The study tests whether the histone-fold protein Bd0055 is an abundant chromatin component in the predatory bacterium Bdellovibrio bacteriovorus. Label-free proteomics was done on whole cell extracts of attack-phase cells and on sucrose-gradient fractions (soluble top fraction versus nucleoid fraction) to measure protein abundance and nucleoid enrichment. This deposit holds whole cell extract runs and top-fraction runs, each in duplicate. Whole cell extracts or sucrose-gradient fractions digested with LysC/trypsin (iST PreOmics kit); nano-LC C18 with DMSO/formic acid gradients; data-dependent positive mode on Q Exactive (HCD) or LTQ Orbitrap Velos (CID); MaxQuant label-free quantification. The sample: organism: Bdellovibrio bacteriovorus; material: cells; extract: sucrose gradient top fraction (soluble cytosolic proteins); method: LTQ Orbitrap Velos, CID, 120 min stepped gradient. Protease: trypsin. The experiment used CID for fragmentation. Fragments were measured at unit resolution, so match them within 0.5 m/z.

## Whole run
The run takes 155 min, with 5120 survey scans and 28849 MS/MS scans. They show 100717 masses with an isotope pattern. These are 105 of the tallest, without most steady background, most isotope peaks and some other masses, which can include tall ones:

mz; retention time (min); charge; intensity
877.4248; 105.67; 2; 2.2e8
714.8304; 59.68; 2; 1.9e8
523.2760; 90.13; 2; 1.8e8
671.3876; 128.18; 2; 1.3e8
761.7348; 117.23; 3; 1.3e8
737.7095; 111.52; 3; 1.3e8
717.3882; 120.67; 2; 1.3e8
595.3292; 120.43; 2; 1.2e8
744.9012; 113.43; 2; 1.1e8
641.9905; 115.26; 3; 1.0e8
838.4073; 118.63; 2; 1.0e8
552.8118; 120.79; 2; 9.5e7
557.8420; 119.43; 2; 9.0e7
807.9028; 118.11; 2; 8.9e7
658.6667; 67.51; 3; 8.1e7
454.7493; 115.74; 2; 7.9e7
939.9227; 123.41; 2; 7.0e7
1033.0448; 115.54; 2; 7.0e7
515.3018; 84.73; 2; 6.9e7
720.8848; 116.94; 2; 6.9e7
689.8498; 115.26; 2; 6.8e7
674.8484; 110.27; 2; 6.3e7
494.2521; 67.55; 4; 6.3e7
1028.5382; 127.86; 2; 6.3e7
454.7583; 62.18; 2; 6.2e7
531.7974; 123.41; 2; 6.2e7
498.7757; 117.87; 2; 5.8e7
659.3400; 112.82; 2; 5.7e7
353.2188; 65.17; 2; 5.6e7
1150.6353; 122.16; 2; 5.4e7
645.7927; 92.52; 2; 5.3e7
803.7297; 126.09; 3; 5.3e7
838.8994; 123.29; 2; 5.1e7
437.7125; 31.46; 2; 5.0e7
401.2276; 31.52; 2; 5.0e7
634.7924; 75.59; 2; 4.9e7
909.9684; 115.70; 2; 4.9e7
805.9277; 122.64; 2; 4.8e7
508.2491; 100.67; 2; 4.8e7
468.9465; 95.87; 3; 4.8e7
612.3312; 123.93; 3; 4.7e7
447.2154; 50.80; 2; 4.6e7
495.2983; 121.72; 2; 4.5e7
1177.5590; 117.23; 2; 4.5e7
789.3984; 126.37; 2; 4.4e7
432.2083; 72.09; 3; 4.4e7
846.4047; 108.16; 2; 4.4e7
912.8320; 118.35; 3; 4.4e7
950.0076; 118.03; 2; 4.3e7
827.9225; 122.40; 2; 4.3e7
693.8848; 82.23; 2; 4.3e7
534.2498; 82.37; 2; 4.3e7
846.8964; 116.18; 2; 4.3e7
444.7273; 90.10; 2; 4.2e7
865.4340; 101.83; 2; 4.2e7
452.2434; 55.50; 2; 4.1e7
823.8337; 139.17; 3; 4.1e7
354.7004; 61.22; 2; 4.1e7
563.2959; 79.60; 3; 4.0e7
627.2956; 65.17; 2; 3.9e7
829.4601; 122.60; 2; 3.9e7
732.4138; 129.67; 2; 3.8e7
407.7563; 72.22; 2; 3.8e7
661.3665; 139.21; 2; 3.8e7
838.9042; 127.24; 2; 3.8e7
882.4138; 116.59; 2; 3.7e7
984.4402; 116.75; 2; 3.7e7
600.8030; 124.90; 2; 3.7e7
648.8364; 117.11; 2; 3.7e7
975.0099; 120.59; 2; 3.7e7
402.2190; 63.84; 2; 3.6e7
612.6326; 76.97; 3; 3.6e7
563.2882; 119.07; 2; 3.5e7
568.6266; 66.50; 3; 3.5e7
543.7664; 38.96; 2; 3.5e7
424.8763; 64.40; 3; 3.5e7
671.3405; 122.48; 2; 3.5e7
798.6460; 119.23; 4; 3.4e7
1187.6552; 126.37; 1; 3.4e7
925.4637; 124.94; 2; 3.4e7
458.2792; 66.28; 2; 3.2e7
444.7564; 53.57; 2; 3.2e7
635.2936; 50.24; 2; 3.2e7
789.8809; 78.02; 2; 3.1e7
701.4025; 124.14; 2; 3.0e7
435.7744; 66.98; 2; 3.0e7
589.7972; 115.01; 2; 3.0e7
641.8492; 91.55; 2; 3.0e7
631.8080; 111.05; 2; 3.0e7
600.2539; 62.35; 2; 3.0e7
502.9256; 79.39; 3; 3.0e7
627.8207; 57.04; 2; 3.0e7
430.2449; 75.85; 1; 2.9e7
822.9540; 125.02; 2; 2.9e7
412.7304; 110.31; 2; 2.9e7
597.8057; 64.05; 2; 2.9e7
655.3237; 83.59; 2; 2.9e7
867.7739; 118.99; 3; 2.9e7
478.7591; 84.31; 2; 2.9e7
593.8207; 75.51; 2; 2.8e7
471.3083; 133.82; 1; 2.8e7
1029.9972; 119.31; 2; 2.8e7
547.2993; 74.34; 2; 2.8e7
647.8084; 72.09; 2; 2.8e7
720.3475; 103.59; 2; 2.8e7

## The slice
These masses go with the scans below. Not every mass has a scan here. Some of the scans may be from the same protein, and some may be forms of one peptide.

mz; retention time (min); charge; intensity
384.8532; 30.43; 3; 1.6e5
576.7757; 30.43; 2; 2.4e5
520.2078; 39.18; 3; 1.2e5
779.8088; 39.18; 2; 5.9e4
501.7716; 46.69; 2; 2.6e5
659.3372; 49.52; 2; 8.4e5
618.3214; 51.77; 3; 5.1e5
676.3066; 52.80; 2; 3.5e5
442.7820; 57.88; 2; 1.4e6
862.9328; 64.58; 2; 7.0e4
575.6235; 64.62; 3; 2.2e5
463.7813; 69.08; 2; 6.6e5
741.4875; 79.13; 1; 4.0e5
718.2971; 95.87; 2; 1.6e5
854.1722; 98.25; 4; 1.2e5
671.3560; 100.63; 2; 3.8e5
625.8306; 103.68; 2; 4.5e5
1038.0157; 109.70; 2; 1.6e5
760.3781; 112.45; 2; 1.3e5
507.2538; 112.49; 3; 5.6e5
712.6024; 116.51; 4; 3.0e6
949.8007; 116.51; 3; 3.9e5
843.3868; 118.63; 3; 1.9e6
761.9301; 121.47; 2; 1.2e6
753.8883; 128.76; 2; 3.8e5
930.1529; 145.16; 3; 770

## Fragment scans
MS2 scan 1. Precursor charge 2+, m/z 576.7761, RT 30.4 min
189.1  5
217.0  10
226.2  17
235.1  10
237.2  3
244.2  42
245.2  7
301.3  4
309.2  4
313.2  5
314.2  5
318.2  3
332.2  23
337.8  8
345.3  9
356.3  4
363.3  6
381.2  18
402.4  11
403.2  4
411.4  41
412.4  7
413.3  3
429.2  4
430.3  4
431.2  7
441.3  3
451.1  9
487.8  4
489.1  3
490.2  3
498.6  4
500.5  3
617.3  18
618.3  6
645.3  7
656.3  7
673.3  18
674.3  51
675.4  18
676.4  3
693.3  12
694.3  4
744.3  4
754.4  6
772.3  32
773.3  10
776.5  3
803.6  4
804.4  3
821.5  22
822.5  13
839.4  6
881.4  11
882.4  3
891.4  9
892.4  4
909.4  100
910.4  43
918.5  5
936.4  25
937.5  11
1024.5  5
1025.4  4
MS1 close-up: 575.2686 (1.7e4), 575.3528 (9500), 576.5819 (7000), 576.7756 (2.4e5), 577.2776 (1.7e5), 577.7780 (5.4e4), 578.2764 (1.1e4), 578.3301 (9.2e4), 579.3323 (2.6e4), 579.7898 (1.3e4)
Peak annotations: 244.2 [y2 +PK] | 381.2 [y3 +H] | 617.3 [y5 +HV] | 309.2 [y5²⁺] | 674.3 [y6 +G] | 337.8 [y6²⁺] | 821.5 [y7 +F] | 411.4 [y7²⁺] | 936.4 [y8 +D] | 217.0 [b2 +SE] | 332.2 [b3 +D] | 673.3 [b6 +FGH] | 772.3 [b7 +V] | 909.4 [b8 +H] | 226.2 [y2-H2O] | 363.3 [y3-H2O] | 918.5 [y8-H2O] | 314.2 [b3-H2O] | 754.4 [b7-H2O] | 891.4 [b8-H2O] | 189.1 [a2] | 451.1 [a4] | 645.3 [a6] | 744.3 [a7] | 881.4 [a8] | 618.3 [y5 iso1] | 675.4 [y6 iso1] | 773.3 [b7 iso1] | 822.5 [y7 iso1] | 892.4 [b8-H2O iso1] | 910.4 [b8 iso1] | 937.5 [y8 iso1]
Proposed sequence: SEDFGHVHPK, 99%

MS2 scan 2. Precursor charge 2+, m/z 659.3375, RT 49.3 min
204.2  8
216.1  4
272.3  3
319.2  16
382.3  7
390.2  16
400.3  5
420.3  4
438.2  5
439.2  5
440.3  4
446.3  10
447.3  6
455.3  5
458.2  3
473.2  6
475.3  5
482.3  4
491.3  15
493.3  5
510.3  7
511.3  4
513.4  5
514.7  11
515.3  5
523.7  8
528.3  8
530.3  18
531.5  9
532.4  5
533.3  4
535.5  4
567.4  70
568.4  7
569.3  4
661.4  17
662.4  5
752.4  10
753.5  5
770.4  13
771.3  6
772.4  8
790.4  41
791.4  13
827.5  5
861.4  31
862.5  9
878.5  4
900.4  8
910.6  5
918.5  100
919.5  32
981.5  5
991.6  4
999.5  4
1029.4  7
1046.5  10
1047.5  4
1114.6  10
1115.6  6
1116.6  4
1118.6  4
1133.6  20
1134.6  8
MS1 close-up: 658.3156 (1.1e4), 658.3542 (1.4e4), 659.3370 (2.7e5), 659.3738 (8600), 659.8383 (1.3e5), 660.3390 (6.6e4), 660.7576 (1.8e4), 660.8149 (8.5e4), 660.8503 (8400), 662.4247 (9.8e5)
Peak annotations: no ion series assigned
Proposed sequence: no confident match

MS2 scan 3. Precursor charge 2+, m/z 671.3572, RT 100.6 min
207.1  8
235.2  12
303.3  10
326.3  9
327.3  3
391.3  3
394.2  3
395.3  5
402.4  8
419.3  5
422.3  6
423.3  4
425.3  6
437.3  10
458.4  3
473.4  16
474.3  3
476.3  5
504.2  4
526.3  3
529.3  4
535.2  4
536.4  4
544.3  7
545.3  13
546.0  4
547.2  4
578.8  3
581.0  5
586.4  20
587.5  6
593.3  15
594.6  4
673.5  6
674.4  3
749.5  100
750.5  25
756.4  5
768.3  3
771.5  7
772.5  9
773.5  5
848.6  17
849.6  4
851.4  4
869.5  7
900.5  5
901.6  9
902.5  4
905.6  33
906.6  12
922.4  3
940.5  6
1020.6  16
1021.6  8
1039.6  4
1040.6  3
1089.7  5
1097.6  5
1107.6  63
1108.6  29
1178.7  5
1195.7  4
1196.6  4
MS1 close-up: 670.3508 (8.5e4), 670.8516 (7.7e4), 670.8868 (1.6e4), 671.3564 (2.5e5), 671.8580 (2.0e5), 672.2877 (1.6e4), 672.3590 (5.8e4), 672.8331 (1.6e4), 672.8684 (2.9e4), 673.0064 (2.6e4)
Peak annotations: 303.3 [y3 +GVK] | 402.4 [y4 +V] | 473.4 [y5 +A] | 586.4 [y6 +L] | 749.5 [y7 +Y] | 848.6 [y8 +V] | 905.6 [y9 +G] | 1020.6 [y10 +D] | 1107.6 [y11 +S] | 1178.7 [y12 +A] | 235.2 [b2 +YA] | 437.3 [b4 +SD] | 593.3 [b6 +GV] | 756.4 [b7 +Y] | 869.5 [b8 +L] | 940.5 [b9 +A] | 1039.6 [b10 +V] | 1195.7 [b12 +GV] | 1089.7 [y11-H2O] | 545.3 [y11-H2O²⁺] | 419.3 [b4-H2O] | 476.3 [b5-H2O] | 851.4 [b8-H2O] | 922.4 [b9-H2O] | 207.1 [a2] | 474.3 [y5 iso1] | 587.5 [y6 iso1] | 750.5 [y7 iso1] | 849.6 [y8 iso1] | 906.6 [y9 iso1] | 1040.6 [b10 iso1] | 1108.6 [y11 iso1] | 1196.6 [b12 iso1]
Proposed sequence: YASDGVYLAVGVK, 99%

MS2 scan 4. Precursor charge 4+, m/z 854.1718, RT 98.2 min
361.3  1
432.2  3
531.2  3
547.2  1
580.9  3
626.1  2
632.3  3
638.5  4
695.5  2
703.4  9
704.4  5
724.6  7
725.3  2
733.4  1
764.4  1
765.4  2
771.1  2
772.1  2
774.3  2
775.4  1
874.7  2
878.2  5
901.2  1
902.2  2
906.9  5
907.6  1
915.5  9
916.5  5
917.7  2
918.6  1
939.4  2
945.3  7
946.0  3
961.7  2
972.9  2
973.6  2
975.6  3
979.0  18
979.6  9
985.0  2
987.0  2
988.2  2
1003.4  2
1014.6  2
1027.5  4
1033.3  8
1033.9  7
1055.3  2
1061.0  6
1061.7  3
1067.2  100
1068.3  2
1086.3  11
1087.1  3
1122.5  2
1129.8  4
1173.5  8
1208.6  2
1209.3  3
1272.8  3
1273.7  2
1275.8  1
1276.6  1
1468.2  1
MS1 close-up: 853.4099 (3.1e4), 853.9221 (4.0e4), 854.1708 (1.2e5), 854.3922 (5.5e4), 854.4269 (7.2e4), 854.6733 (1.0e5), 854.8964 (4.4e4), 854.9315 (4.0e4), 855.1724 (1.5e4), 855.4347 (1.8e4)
Peak annotations: 638.5 [y5] | 878.2 [y15²⁺] | 979.6 [y25³⁺] | 939.4 [b16²⁺] | 1027.5 [b9-H2O]
Proposed sequence: FAM[+15.9949]LFSAC[+57.0215]TERSLEM[+15.9949]AFLNPSILNKSEFK, 80%; none of these, 20%

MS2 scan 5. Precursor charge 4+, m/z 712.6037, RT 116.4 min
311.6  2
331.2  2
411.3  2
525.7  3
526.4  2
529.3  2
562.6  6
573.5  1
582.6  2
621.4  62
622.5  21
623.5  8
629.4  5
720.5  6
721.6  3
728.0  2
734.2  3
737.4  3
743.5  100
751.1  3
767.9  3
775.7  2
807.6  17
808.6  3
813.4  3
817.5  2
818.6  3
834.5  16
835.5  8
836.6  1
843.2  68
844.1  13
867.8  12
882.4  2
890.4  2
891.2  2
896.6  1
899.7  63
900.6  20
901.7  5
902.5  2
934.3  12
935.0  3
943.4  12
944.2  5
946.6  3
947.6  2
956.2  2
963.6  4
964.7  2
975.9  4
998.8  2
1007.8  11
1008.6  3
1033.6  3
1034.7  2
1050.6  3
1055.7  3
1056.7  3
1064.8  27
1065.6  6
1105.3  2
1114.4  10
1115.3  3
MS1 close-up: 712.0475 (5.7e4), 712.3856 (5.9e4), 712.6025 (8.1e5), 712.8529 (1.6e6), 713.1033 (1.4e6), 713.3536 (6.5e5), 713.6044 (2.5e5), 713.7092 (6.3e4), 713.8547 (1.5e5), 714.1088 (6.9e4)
Peak annotations: 621.4 [y5] | 720.5 [y6 +V] | 834.5 [y7 +N] | 963.6 [y8 +E] | 1050.6 [y9 +S] | 751.1 [b13²⁺] | 807.6 [b14²⁺ +I] | 843.2 [b15²⁺ +A] | 899.7 [b16²⁺ +L] | 943.4 [b17²⁺ +S] | 1007.8 [b18²⁺ +E] | 1064.8 [b19²⁺ +N] | 1114.4 [b20²⁺ +V] | 743.5 [b20³⁺] | 867.8 [b23³⁺ +PLY] | 946.6 [y8-NH3] | 1033.6 [y9-NH3] | 934.3 [b17-H2O²⁺] | 622.5 [y5 iso1] | 721.6 [y6 iso1] | 835.5 [y7 iso1] | 964.7 [y8 iso1] | 1034.7 [y9-NH3 iso1]
Proposed sequence: ADRDDDTIFQAHDIALSENVPLYTK, 99%

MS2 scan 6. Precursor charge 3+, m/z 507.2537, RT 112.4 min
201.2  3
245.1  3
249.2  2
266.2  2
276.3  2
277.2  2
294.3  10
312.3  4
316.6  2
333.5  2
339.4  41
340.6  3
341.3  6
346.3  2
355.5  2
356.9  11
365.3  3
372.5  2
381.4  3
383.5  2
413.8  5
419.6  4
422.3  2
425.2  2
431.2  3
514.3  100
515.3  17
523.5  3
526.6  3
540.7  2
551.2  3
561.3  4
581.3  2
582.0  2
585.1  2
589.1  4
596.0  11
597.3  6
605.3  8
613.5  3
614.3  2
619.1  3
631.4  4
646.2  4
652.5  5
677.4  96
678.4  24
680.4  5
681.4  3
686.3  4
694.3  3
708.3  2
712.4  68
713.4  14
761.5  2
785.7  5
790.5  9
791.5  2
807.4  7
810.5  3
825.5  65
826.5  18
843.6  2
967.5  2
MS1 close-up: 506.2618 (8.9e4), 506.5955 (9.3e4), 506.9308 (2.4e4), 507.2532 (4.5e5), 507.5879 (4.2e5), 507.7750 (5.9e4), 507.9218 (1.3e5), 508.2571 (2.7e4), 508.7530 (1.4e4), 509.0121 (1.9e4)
Peak annotations: 294.3 [y2 +FK] | 514.3 [y4 +GY] | 677.4 [y5 +Y] | 339.4 [y5²⁺] | 790.5 [y6 +L] | 596.0 [y9²⁺ +RED] | 652.5 [y10²⁺ +L] | 843.6 [b7] | 422.3 [b7²⁺] | 597.3 [b5-H2O] | 712.4 [b6-H2O] | 356.9 [b6-H2O²⁺] | 825.5 [b7-H2O] | 515.3 [y4 iso1] | 678.4 [y5 iso1] | 713.4 [b6-H2O iso1] | 791.5 [y6 iso1] | 826.5 [b7-H2O iso1]
Proposed sequence: ESLREDLYGYFK, 99%

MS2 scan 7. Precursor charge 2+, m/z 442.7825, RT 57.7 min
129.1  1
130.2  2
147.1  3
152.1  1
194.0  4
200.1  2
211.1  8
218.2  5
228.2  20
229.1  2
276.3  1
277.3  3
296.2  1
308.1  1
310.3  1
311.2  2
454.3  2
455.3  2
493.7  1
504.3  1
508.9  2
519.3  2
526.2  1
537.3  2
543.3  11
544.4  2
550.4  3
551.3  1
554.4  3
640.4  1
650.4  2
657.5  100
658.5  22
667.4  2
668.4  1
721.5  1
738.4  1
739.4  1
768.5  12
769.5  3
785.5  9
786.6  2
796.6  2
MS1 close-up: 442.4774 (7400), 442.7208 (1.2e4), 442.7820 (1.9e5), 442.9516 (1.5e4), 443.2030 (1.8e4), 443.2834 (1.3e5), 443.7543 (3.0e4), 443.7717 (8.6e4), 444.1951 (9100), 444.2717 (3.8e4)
Peak annotations: 147.1 [y1 +K] | 218.2 [y2 +A] | 543.3 [y5 +LVL] | 657.5 [y6 +N] | 785.5 [y7 +Q] | 228.2 [b2 +VQ] | 455.3 [b4 +NL] | 554.4 [b5 +V] | 667.4 [b6 +L] | 768.5 [y7-NH3] | 211.1 [b2-NH3] | 537.3 [b5-NH3] | 544.4 [y5 iso1] | 658.5 [y6 iso1] | 668.4 [b6 iso1] | 769.5 [y7-NH3 iso1] | 786.6 [y7 iso1]
Proposed sequence: VQNLVLAK, 99%

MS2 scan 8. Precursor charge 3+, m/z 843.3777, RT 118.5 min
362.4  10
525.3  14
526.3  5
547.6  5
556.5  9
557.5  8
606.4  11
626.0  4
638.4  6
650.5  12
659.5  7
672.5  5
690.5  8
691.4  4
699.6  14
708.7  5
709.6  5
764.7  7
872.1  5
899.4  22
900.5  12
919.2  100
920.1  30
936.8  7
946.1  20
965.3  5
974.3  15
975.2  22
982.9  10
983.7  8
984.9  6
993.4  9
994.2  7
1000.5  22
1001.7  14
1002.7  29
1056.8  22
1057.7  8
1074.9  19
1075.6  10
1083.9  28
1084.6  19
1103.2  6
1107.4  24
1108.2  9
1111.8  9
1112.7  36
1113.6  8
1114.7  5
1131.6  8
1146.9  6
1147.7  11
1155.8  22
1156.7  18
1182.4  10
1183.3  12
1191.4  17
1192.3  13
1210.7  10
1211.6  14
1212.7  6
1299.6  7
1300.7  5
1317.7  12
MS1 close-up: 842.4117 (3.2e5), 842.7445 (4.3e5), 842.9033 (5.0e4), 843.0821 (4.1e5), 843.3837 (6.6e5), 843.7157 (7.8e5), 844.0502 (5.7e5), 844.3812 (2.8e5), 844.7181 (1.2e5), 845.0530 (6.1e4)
Peak annotations: no ion series assigned
Proposed sequence: no peptide assigned

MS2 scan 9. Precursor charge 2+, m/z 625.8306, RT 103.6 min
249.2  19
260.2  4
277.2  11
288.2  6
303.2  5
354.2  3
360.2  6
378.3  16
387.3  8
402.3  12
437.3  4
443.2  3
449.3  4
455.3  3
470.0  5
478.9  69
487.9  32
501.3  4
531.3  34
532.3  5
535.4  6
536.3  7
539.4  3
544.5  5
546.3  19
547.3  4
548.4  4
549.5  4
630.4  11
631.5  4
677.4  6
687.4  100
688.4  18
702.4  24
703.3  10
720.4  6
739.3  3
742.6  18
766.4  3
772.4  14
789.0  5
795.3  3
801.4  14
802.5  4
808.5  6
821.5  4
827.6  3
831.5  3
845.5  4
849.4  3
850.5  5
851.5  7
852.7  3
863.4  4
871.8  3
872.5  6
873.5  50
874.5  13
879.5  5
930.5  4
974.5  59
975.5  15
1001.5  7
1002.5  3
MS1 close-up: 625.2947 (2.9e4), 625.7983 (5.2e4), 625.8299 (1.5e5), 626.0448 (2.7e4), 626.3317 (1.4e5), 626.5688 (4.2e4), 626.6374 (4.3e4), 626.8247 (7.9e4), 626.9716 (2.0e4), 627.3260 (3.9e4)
Peak annotations: 303.2 [y2 +QR] | 402.3 [y3 +V] | 531.3 [y4 +E] | 630.4 [y5 +V] | 687.4 [y6 +G] | 873.5 [y7 +W] | 974.5 [y8 +T] | 487.9 [y8²⁺] | 277.2 [b2 +YL] | 378.3 [b3 +T] | 720.4 [b6 +WGV] | 849.4 [b7 +E] | 478.9 [y8-H2O²⁺] | 360.2 [b3-H2O] | 546.3 [b4-H2O] | 702.4 [b6-H2O] | 831.5 [b7-H2O] | 930.5 [b8-H2O] | 249.2 [a2] | 536.3 [a4] | 532.3 [y4 iso1] | 631.5 [y5 iso1] | 688.4 [y6 iso1] | 703.3 [b6-H2O iso1] | 874.5 [y7 iso1] | 975.5 [y8 iso1]
Proposed sequence: YLTWGVEVQR, 99%

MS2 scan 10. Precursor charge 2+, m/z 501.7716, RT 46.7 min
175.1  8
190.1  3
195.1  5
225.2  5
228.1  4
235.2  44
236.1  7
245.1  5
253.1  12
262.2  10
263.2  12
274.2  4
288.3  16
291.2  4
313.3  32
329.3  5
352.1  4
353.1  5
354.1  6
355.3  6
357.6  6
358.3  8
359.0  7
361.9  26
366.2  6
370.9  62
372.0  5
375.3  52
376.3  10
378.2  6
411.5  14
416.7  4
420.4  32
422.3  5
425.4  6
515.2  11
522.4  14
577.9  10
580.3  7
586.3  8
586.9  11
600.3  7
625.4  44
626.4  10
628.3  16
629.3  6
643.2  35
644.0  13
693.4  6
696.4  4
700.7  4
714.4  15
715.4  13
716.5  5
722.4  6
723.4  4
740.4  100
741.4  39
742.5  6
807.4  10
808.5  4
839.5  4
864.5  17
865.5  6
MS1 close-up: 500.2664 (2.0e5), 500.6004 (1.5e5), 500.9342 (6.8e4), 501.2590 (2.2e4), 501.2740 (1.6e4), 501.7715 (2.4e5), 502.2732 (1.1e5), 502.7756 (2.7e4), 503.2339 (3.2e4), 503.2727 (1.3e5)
Peak annotations: 175.1 [y1 +R] | 262.2 [y2 +S] | 375.3 [y3 +I] | 625.4 [y5 +HI] | 313.3 [y5²⁺] | 740.4 [y6 +D] | 370.9 [y6²⁺] | 839.5 [y7 +V] | 420.4 [y7²⁺] | 263.2 [b2 +YV] | 378.2 [b3 +D] | 515.2 [b4 +H] | 628.3 [b5 +I] | 358.3 [y3-NH3] | 722.4 [y6-H2O] | 411.5 [y7-H2O²⁺] | 235.2 [a2] | 376.3 [y3 iso1] | 626.4 [y5 iso1] | 629.3 [b5 iso1]
Proposed sequence: YVDHIISR, 99%

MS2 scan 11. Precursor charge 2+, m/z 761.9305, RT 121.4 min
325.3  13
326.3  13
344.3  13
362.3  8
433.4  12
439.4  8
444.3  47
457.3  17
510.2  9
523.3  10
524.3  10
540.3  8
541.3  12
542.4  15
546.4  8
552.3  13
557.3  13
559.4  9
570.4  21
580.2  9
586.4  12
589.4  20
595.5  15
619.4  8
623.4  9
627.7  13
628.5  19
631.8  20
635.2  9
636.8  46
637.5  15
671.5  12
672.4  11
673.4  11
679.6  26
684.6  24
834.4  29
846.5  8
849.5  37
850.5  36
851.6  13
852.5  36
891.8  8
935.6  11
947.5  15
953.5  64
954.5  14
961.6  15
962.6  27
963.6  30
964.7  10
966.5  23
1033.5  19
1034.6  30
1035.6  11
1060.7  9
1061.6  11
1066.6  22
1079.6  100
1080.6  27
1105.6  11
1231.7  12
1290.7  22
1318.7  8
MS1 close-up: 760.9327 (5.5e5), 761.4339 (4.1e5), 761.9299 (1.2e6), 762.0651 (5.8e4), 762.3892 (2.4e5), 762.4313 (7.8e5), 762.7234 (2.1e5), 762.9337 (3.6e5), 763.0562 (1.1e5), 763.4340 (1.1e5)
Peak annotations: 444.3 [y4] | 557.3 [y5 +I] | 852.5 [y8 +SAH] | 953.5 [y9 +T] | 1066.6 [y10 +L] | 344.3 [b3 +LTE] | 457.3 [b4 +L] | 570.4 [b5 +L] | 671.5 [b6 +T] | 966.5 [b9 +SAH] | 1079.6 [b10 +I] | 1290.7 [b12 +PN] | 834.4 [y8-H2O] | 439.4 [b4-H2O] | 552.3 [b5-H2O] | 1061.6 [b10-H2O] | 542.4 [a5] | 540.3 [y5-NH3 or b10²⁺] | 954.5 [y9 iso1] | 1080.6 [b10 iso1]
Proposed sequence: LTELLTSAHIPNLT, 99%

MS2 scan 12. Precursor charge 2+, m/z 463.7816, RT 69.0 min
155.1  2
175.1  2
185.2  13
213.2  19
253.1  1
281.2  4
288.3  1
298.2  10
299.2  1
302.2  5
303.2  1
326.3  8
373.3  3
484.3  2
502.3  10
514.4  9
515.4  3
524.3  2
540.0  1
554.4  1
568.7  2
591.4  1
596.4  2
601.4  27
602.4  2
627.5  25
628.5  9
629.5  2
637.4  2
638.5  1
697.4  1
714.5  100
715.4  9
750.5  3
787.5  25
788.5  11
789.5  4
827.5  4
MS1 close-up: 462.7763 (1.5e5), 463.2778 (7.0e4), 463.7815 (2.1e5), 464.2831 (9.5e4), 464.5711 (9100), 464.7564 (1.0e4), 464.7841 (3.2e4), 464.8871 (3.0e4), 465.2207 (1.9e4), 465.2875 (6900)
Peak annotations: 373.3 [y3 +PEK] | 502.3 [y4 +E] | 601.4 [y5 +V] | 714.5 [y6 +L] | 827.5 [y7 +L] | 213.2 [b2 +VL] | 326.3 [b3 +L] | 554.4 [b5 +VE] | 185.2 [a2] | 298.2 [a3] | 602.4 [y5 iso1] | 715.4 [y6 iso1]
Proposed sequence: VLLVEPEK, 99%

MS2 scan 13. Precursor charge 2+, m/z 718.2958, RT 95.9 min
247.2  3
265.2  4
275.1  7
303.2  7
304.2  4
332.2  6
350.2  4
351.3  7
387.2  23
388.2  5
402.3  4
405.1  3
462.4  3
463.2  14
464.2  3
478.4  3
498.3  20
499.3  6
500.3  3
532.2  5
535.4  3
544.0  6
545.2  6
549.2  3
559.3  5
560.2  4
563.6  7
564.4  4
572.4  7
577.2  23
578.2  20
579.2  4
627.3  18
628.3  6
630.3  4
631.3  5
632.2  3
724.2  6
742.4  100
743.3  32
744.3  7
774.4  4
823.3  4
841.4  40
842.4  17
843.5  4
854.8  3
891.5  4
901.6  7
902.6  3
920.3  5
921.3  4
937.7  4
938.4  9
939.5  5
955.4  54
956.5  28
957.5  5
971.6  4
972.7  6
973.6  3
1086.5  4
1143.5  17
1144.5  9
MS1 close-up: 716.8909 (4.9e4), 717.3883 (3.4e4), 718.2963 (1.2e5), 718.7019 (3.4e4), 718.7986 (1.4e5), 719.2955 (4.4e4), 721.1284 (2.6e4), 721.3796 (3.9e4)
Peak annotations: 351.3 [y3 +M[+15.9949]GK] | 498.3 [y4 +F] | 627.3 [y5 +E] | 742.4 [y6 +D] | 841.4 [y7 +V] | 955.4 [y8 +N] | 1086.5 [y9 +M] | 1143.5 [y10 +G] | 572.4 [y10²⁺] | 350.2 [b3 +EYG] | 938.4 [b8] | 823.3 [y7-H2O] | 275.1 [b2-H2O] | 332.2 [b3-H2O] | 463.2 [b4-H2O] | 577.2 [b5-H2O] | 920.3 [b8-H2O] | 265.2 [a2] | 499.3 [y4 iso1] | 628.3 [y5 iso1] | 743.3 [y6 iso1] | 842.4 [y7 iso1] | 939.5 [b8 iso1] | 956.5 [y8 iso1] | 1144.5 [y10 iso1]
Proposed sequence: EYGMNVDEFM[+15.9949]GK, 99%

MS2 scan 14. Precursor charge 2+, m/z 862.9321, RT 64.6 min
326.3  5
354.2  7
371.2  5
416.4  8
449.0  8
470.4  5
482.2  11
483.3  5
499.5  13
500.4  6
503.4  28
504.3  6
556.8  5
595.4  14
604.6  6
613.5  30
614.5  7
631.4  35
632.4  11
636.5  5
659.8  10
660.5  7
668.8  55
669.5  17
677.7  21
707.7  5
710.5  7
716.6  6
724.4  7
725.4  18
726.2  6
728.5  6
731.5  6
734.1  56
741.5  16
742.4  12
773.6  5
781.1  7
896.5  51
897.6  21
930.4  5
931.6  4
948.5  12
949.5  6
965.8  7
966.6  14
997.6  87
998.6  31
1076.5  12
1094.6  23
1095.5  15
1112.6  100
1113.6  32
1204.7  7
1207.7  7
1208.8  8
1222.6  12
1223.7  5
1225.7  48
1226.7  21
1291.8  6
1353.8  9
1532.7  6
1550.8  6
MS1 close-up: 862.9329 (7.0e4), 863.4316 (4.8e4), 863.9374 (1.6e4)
Peak annotations: 416.4 [y3 +QLR] | 503.4 [y4 +S] | 631.4 [y5 +Q] | 896.5 [y7 +HQ] | 449.0 [y7²⁺] | 997.6 [y8 +T] | 499.5 [y8²⁺] | 1112.6 [y9 +D] | 556.8 [y9²⁺] | 1225.7 [y10 +L] | 1353.8 [y11 +Q] | 677.7 [y11²⁺] | 734.1 [y12²⁺ +I] | 728.5 [b6] | 966.6 [b8 +TH] | 1094.6 [b9 +Q] | 1222.6 [b10 +Q] | 1550.8 [b13 +SQL] | 741.5 [y6-H2O] | 1207.7 [y10-H2O] | 1208.8 [y10-NH3] | 354.2 [b3-H2O] | 482.2 [b4-H2O] | 595.4 [b5-H2O] | 710.5 [b6-H2O] | 948.5 [b8-H2O] | 1076.5 [b9-H2O] | 1204.7 [b10-H2O] | 1291.8 [b11-H2O] | 1532.7 [b13-H2O] | 504.3 [y4 iso1] | 632.4 [y5 iso1] | 897.6 [y7 iso1] | 998.6 [y8 iso1] | 1095.5 [b9 iso1] | 1113.6 [y9 iso1] | 1223.7 [b10 iso1] | 1226.7 [y10 iso1]
Proposed sequence: EEIQLDTHQQSQLR, 99%

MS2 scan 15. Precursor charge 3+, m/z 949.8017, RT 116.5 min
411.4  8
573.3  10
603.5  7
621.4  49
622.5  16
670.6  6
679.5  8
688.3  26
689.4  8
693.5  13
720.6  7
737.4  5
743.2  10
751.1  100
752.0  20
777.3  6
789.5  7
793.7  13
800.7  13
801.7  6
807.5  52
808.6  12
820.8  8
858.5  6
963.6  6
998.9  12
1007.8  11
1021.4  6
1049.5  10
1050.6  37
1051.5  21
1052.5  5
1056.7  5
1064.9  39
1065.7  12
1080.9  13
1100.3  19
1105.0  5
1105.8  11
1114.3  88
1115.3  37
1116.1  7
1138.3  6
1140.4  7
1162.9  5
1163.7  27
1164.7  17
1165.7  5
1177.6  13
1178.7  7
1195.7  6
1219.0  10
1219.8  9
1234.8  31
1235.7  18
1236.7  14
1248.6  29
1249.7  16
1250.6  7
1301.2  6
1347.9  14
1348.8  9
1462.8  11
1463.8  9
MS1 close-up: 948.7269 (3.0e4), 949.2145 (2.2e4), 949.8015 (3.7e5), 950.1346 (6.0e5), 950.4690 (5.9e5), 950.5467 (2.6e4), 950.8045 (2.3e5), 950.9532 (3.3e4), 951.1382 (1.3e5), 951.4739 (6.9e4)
The same neutral mass as scan 5, at another charge and at about the same time. The peaks in common include scan 5's b18²⁺, b19²⁺, b20²⁺, b20³⁺, y5, y6, y8 and y9.
Peak annotations: 621.4 [y5] | 720.6 [y6 +V] | 963.6 [y8 +EN] | 1050.6 [y9 +S] | 1163.7 [y10 +L] | 1234.8 [y11 +A] | 1347.9 [y12 +I] | 1462.8 [y13 +D] | 800.7 [y14²⁺ +H] | 1080.9 [y19²⁺] | 1138.3 [y20²⁺ +D] | 1195.7 [y21²⁺ +D] | 573.3 [b5] | 688.3 [b6 +D] | 789.5 [b7 +T] | 1049.5 [b9 +IF] | 1177.6 [b10 +Q] | 1248.6 [b11 +A] | 693.5 [b12²⁺ +H] | 751.1 [b13²⁺ +D] | 807.5 [b14²⁺ +I] | 1007.8 [b18²⁺] | 1064.9 [b19²⁺ +N] | 1114.3 [b20²⁺ +V] | 743.2 [b20³⁺] | 1162.9 [b21²⁺ +P] | 1219.0 [b22²⁺ +L] | 603.5 [y5-H2O] | 622.5 [y5 iso1] | 689.4 [b6 iso1] | 1051.5 [y9 iso1] | 1164.7 [y10 iso1] | 1178.7 [b10 iso1] | 1235.7 [y11 iso1] | 1249.7 [b11 iso1] | 1348.8 [y12 iso1] | 1463.8 [y13 iso1]
Proposed sequence: ADRDDDTIFQAHDIALSENVPLYTK, 99%

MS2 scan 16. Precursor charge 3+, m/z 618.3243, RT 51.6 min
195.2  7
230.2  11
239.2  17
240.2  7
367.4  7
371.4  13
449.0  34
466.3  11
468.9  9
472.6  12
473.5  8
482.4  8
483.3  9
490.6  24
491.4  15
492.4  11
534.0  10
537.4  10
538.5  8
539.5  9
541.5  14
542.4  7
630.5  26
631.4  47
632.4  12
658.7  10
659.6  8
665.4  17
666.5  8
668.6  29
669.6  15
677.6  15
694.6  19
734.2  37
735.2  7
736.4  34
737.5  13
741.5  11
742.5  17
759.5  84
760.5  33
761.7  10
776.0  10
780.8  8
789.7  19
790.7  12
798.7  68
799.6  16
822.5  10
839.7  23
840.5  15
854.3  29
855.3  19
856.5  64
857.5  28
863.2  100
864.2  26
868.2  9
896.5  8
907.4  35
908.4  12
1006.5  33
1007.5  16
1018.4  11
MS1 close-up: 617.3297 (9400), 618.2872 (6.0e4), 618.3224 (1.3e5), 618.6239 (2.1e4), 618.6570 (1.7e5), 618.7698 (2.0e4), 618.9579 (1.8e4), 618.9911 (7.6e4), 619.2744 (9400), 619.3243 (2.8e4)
Against scan 14, the neutral mass is about 128.10 Da heavier. Recurring here: scan 14's y5, y7, y7²⁺, y11²⁺ and y12²⁺. Moved by the same mass: scan 14's b6 to 856.5 (b7 here).
Peak annotations: 631.4 [y5] | 759.5 [y6 +Q] | 896.5 [y7 +H] | 449.0 [y7²⁺] | 677.6 [y11²⁺] | 734.2 [y12²⁺ +I] | 798.7 [y13²⁺ +E] | 863.2 [y14²⁺ +E] | 741.5 [b6] | 856.5 [b7 +D] | 482.4 [b4-H2O] | 483.3 [b4-NH3] | 230.2 [a2] | 632.4 [y5 iso1] | 760.5 [y6 iso1] | 857.5 [b7 iso1]
Proposed sequence: KEEIQLDTHQQSQLR, 99%

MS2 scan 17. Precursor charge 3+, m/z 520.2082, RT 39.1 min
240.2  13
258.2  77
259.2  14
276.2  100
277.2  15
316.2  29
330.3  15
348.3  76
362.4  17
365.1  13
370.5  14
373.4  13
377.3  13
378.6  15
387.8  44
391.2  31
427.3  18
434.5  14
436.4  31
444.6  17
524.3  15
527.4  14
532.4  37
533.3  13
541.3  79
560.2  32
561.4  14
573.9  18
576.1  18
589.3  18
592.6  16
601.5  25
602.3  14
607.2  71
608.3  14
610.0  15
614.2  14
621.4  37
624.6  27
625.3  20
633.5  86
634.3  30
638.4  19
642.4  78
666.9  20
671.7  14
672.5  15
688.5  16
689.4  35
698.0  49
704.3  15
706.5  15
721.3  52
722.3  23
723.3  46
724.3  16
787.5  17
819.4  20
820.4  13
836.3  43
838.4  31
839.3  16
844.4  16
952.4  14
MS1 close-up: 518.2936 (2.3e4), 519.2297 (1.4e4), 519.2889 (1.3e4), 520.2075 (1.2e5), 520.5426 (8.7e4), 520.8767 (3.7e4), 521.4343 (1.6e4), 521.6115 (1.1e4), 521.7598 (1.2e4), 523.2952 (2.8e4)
Peak annotations: 276.2 [y2 +EK] | 391.2 [y3 +D] | 607.2 [y5 +ES] | 721.3 [y6 +N] | 836.3 [y7 +D] | 573.9 [y9²⁺ +FY] | 706.5 [y11²⁺ +QH] | 560.2 [b4] | 723.3 [b5 +Y] | 362.4 [b5²⁺] | 838.4 [b6 +D] | 952.4 [b7 +N] | 541.3 [b8²⁺ +E] | 589.3 [y5-H2O] | 704.3 [y6-NH3] | 642.4 [y10²⁺ or b10²⁺] | 561.4 [b4 iso1] | 608.3 [y5 iso1] | 722.3 [y6 iso1] | 724.3 [b5 iso1] | 839.3 [b6 iso1]
Proposed sequence: M[+15.9949]QHFYDNESDEK, 99%

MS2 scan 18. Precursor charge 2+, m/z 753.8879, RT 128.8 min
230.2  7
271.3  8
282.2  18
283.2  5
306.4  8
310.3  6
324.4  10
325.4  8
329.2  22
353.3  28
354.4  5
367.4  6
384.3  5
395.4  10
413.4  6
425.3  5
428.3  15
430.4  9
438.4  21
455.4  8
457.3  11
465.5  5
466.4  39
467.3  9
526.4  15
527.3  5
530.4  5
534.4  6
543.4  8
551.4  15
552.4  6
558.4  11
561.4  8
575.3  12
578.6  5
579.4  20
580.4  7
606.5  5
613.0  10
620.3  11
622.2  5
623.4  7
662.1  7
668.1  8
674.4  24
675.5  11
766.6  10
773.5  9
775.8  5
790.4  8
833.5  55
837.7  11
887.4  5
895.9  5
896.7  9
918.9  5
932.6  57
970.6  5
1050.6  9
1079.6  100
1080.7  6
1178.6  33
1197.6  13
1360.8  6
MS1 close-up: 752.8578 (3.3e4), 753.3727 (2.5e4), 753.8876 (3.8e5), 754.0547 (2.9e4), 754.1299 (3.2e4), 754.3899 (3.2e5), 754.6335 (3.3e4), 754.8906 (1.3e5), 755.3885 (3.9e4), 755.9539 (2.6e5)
Peak annotations: 310.3 [y2 +YK] | 457.3 [y3 +F] | 620.3 [y4 +Y] | 833.5 [y6 +VN] | 932.6 [y7 +V] | 1079.6 [y8 +F] | 1178.6 [y9 +V] | 230.2 [b2 +DN] | 329.2 [b3 +V] | 428.3 [b4 +V] | 575.3 [b5 +F] | 674.4 [b6 +V] | 773.5 [b7 +V] | 887.4 [b8 +N] | 1050.6 [b9 +Y] | 1197.6 [b10 +F] | 1360.8 [b11 +Y] | 558.4 [b5-NH3] | 675.5 [b6 iso1] | 1080.7 [y8 iso1]
Proposed sequence: DNVVFVVNYFYK, 99%

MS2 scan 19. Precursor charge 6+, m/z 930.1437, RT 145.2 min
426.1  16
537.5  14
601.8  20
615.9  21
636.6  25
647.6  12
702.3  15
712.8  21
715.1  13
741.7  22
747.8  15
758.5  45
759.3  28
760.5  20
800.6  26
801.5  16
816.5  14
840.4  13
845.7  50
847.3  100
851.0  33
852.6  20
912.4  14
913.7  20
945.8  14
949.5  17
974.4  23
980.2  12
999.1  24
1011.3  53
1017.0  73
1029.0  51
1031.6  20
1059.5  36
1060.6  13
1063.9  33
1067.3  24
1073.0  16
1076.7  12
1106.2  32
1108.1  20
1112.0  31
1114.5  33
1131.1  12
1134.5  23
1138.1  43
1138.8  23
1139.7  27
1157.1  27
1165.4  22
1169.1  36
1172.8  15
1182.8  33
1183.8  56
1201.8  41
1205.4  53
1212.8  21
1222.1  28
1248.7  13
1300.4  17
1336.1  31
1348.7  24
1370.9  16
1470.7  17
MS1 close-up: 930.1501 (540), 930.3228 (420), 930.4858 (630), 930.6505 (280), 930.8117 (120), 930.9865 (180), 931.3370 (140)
Peak annotations: no ion series assigned
Proposed sequence: unknown

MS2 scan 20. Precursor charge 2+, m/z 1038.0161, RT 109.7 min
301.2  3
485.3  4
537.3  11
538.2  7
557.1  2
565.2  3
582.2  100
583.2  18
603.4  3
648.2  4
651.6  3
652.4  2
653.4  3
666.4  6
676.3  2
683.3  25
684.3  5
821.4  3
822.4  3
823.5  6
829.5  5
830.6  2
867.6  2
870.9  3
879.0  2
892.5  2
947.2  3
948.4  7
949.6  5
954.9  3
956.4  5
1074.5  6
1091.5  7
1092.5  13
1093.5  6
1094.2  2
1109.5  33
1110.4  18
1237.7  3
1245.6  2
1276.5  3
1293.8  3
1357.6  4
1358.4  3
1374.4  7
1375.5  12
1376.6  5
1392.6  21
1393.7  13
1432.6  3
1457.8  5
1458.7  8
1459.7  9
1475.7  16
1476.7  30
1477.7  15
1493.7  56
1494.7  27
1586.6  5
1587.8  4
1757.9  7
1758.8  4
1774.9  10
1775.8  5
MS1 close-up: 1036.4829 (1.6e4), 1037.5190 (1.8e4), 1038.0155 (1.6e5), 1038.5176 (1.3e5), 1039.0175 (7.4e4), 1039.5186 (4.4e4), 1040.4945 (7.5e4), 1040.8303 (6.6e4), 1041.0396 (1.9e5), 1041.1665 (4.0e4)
Peak annotations: 301.2 [y3 +PGQ] | 485.3 [y5 +PS] | 582.2 [y6 +P] | 1237.7 [y13] | 1586.6 [y16 +PDH] | 867.6 [y17²⁺ +F] | 1109.5 [b10] | 1392.6 [b13 +PSV] | 1493.7 [b14 +T] | 1774.9 [b17 +PPS] | 565.2 [y6-NH3] | 948.4 [y10-H2O] | 1357.6 [y14-NH3] | 821.4 [b7-NH3] | 1091.5 [b10-H2O] | 1092.5 [b10-NH3] | 1276.5 [b12-NH3] | 1375.5 [b13-NH3] | 1475.7 [b14-H2O] | 1476.7 [b14-NH3] | 1757.9 [b17-NH3] | 683.3 [y7 or b6-H2O] | 583.2 [y6 iso1] | 949.6 [y10-H2O iso1] | 1093.5 [b10-NH3 iso1] | 1110.4 [b10 iso1] | 1358.4 [y14-NH3 iso1] | 1376.6 [b13-NH3 iso1] | 1393.7 [b13 iso1] | 1477.7 [b14-NH3 iso1] | 1494.7 [b14 iso1] | 1587.8 [y16 iso1] | 1758.8 [b17-NH3 iso1] | 1775.8 [b17 iso1]
Proposed sequence: QNVFPDHVTAPSVTPPSPGQ, 99%

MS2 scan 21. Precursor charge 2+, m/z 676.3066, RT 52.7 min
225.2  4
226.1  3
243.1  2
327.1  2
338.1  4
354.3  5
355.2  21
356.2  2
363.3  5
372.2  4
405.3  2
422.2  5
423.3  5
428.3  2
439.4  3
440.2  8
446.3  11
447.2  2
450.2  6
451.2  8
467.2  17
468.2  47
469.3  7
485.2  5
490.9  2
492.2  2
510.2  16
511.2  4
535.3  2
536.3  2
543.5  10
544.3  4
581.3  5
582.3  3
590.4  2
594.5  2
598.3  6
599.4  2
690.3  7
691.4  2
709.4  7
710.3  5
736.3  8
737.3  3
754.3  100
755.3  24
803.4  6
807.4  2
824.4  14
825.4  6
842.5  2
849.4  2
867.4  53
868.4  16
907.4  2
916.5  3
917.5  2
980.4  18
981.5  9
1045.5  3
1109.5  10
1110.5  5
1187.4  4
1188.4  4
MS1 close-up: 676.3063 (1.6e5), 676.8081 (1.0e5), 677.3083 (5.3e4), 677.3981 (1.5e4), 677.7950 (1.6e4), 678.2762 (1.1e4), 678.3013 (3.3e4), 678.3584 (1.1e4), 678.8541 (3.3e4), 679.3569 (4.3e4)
Peak annotations: 363.3 [y3 +SEK] | 510.2 [y4 +M[+15.9949]] | 754.3 [y6 +ED] | 867.4 [y7 +I] | 980.4 [y8 +L] | 1109.5 [y9 +E] | 243.1 [b2 +QN] | 372.2 [b3 +E] | 485.2 [b4 +L] | 598.3 [b5 +I] | 842.5 [b7 +ED] | 492.2 [y4-H2O] | 736.3 [y6-H2O] | 849.4 [y7-H2O] | 225.2 [b2-H2O] | 354.3 [b3-H2O] | 355.2 [b3-NH3] | 467.2 [b4-H2O] | 468.2 [b4-NH3] | 581.3 [b5-NH3] | 709.4 [b6-H2O] | 824.4 [b7-H2O] | 1187.4 [b10-H2O] | 356.2 [b3-NH3 iso1] | 469.3 [b4-NH3 iso1] | 511.2 [y4 iso1] | 599.4 [b5 iso1] | 755.3 [y6 iso1] | 868.4 [y7 iso1] | 981.5 [y8 iso1] | 1110.5 [y9 iso1]
Proposed sequence: QNELIEDM[+15.9949]SEK, 99%

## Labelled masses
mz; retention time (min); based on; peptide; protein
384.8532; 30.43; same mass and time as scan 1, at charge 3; SEDFGHVHPK; Cyclic nucleotide-binding domain-containing protein (Q6MI06)
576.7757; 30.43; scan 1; SEDFGHVHPK; Cyclic nucleotide-binding domain-containing protein (Q6MI06)
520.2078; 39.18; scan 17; M[+15.9949]QHFYDNESDEK; 6-hydroxymethylpterin diphosphokinase MptE-like domain-containing protein (Q6MMF6)
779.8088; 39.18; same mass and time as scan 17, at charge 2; M[+15.9949]QHFYDNESDEK; 6-hydroxymethylpterin diphosphokinase MptE-like domain-containing protein (Q6MMF6)
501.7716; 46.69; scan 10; YVDHIISR; Cyclic nucleotide-binding domain-containing protein (Q6MI06)
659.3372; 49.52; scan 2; unknown; -
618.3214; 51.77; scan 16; KEEIQLDTHQQSQLR; Cyclic nucleotide-binding domain-containing protein (Q6MI06)
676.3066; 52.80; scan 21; QNELIEDM[+15.9949]SEK; Adventurous gliding motility protein R (A0A1Z3N9N5)
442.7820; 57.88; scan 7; VQNLVLAK; Adventurous gliding motility protein R (A0A1Z3N9N5)
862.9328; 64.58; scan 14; EEIQLDTHQQSQLR; Cyclic nucleotide-binding domain-containing protein (Q6MI06)
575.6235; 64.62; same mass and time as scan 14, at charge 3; EEIQLDTHQQSQLR; Cyclic nucleotide-binding domain-containing protein (Q6MI06)
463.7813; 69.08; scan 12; VLLVEPEK; Cyclic nucleotide-binding domain-containing protein (Q6MI06)
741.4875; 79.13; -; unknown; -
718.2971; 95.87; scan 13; EYGMNVDEFM[+15.9949]GK; Adventurous gliding motility protein R (A0A1Z3N9N5)
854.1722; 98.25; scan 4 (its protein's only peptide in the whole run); FAM[+15.9949]LFSAC[+57.0215]TERSLEM[+15.9949]AFLNPSILNKSEFK (uncertain); Fibronectin type-III domain-containing protein (A0A162G1U4), if the peptide is right (rests on one peptide)
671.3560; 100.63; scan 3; YASDGVYLAVGVK; Cyclic nucleotide-binding domain-containing protein (Q6MI06)
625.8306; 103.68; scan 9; YLTWGVEVQR; Cyclic nucleotide-binding domain-containing protein (Q6MI06)
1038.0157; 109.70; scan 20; QNVFPDHVTAPSVTPPSPGQ; Adventurous gliding motility protein R (A0A1Z3N9N5)
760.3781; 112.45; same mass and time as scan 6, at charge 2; ESLREDLYGYFK; Cyclic nucleotide-binding domain-containing protein (Q6MI06)
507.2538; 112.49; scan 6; ESLREDLYGYFK; Cyclic nucleotide-binding domain-containing protein (Q6MI06)
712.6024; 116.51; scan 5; ADRDDDTIFQAHDIALSENVPLYTK; Adventurous gliding motility protein R (A0A1Z3N9N5)
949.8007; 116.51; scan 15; ADRDDDTIFQAHDIALSENVPLYTK; Adventurous gliding motility protein R (A0A1Z3N9N5)
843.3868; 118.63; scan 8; unknown; -
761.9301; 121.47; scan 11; LTELLTSAHIPNLT; Adventurous gliding motility protein R (A0A1Z3N9N5)
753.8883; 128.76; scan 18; DNVVFVVNYFYK; 6-hydroxymethylpterin diphosphokinase MptE-like domain-containing protein (Q6MMF6)
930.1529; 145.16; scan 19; unknown; -

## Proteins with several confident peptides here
- Scans 1, 3, 6, 9, 10, 12, 14 and 16: 8 peptides of Cyclic nucleotide-binding domain-containing protein (Bd3374, Q6MI06). These scans cover residues 109-118, 170-177, 257-264, 294-303, 313-324 and 367-394 of its 475 residues.
- Scans 5, 7, 11, 13, 15, 20 and 21: 6 peptides of Adventurous gliding motility protein R (B9G79_11415, A0A1Z3N9N5). These scans cover residues 39-58, 86-110, 185-195, 199-212 and 214-233 of its 236 residues.
- Scans 17 and 18: 2 peptides of 6-hydroxymethylpterin diphosphokinase MptE-like domain-containing protein (Bd1677, Q6MMF6). These scans cover residues 69-80 and 200-211 of its 261 residues.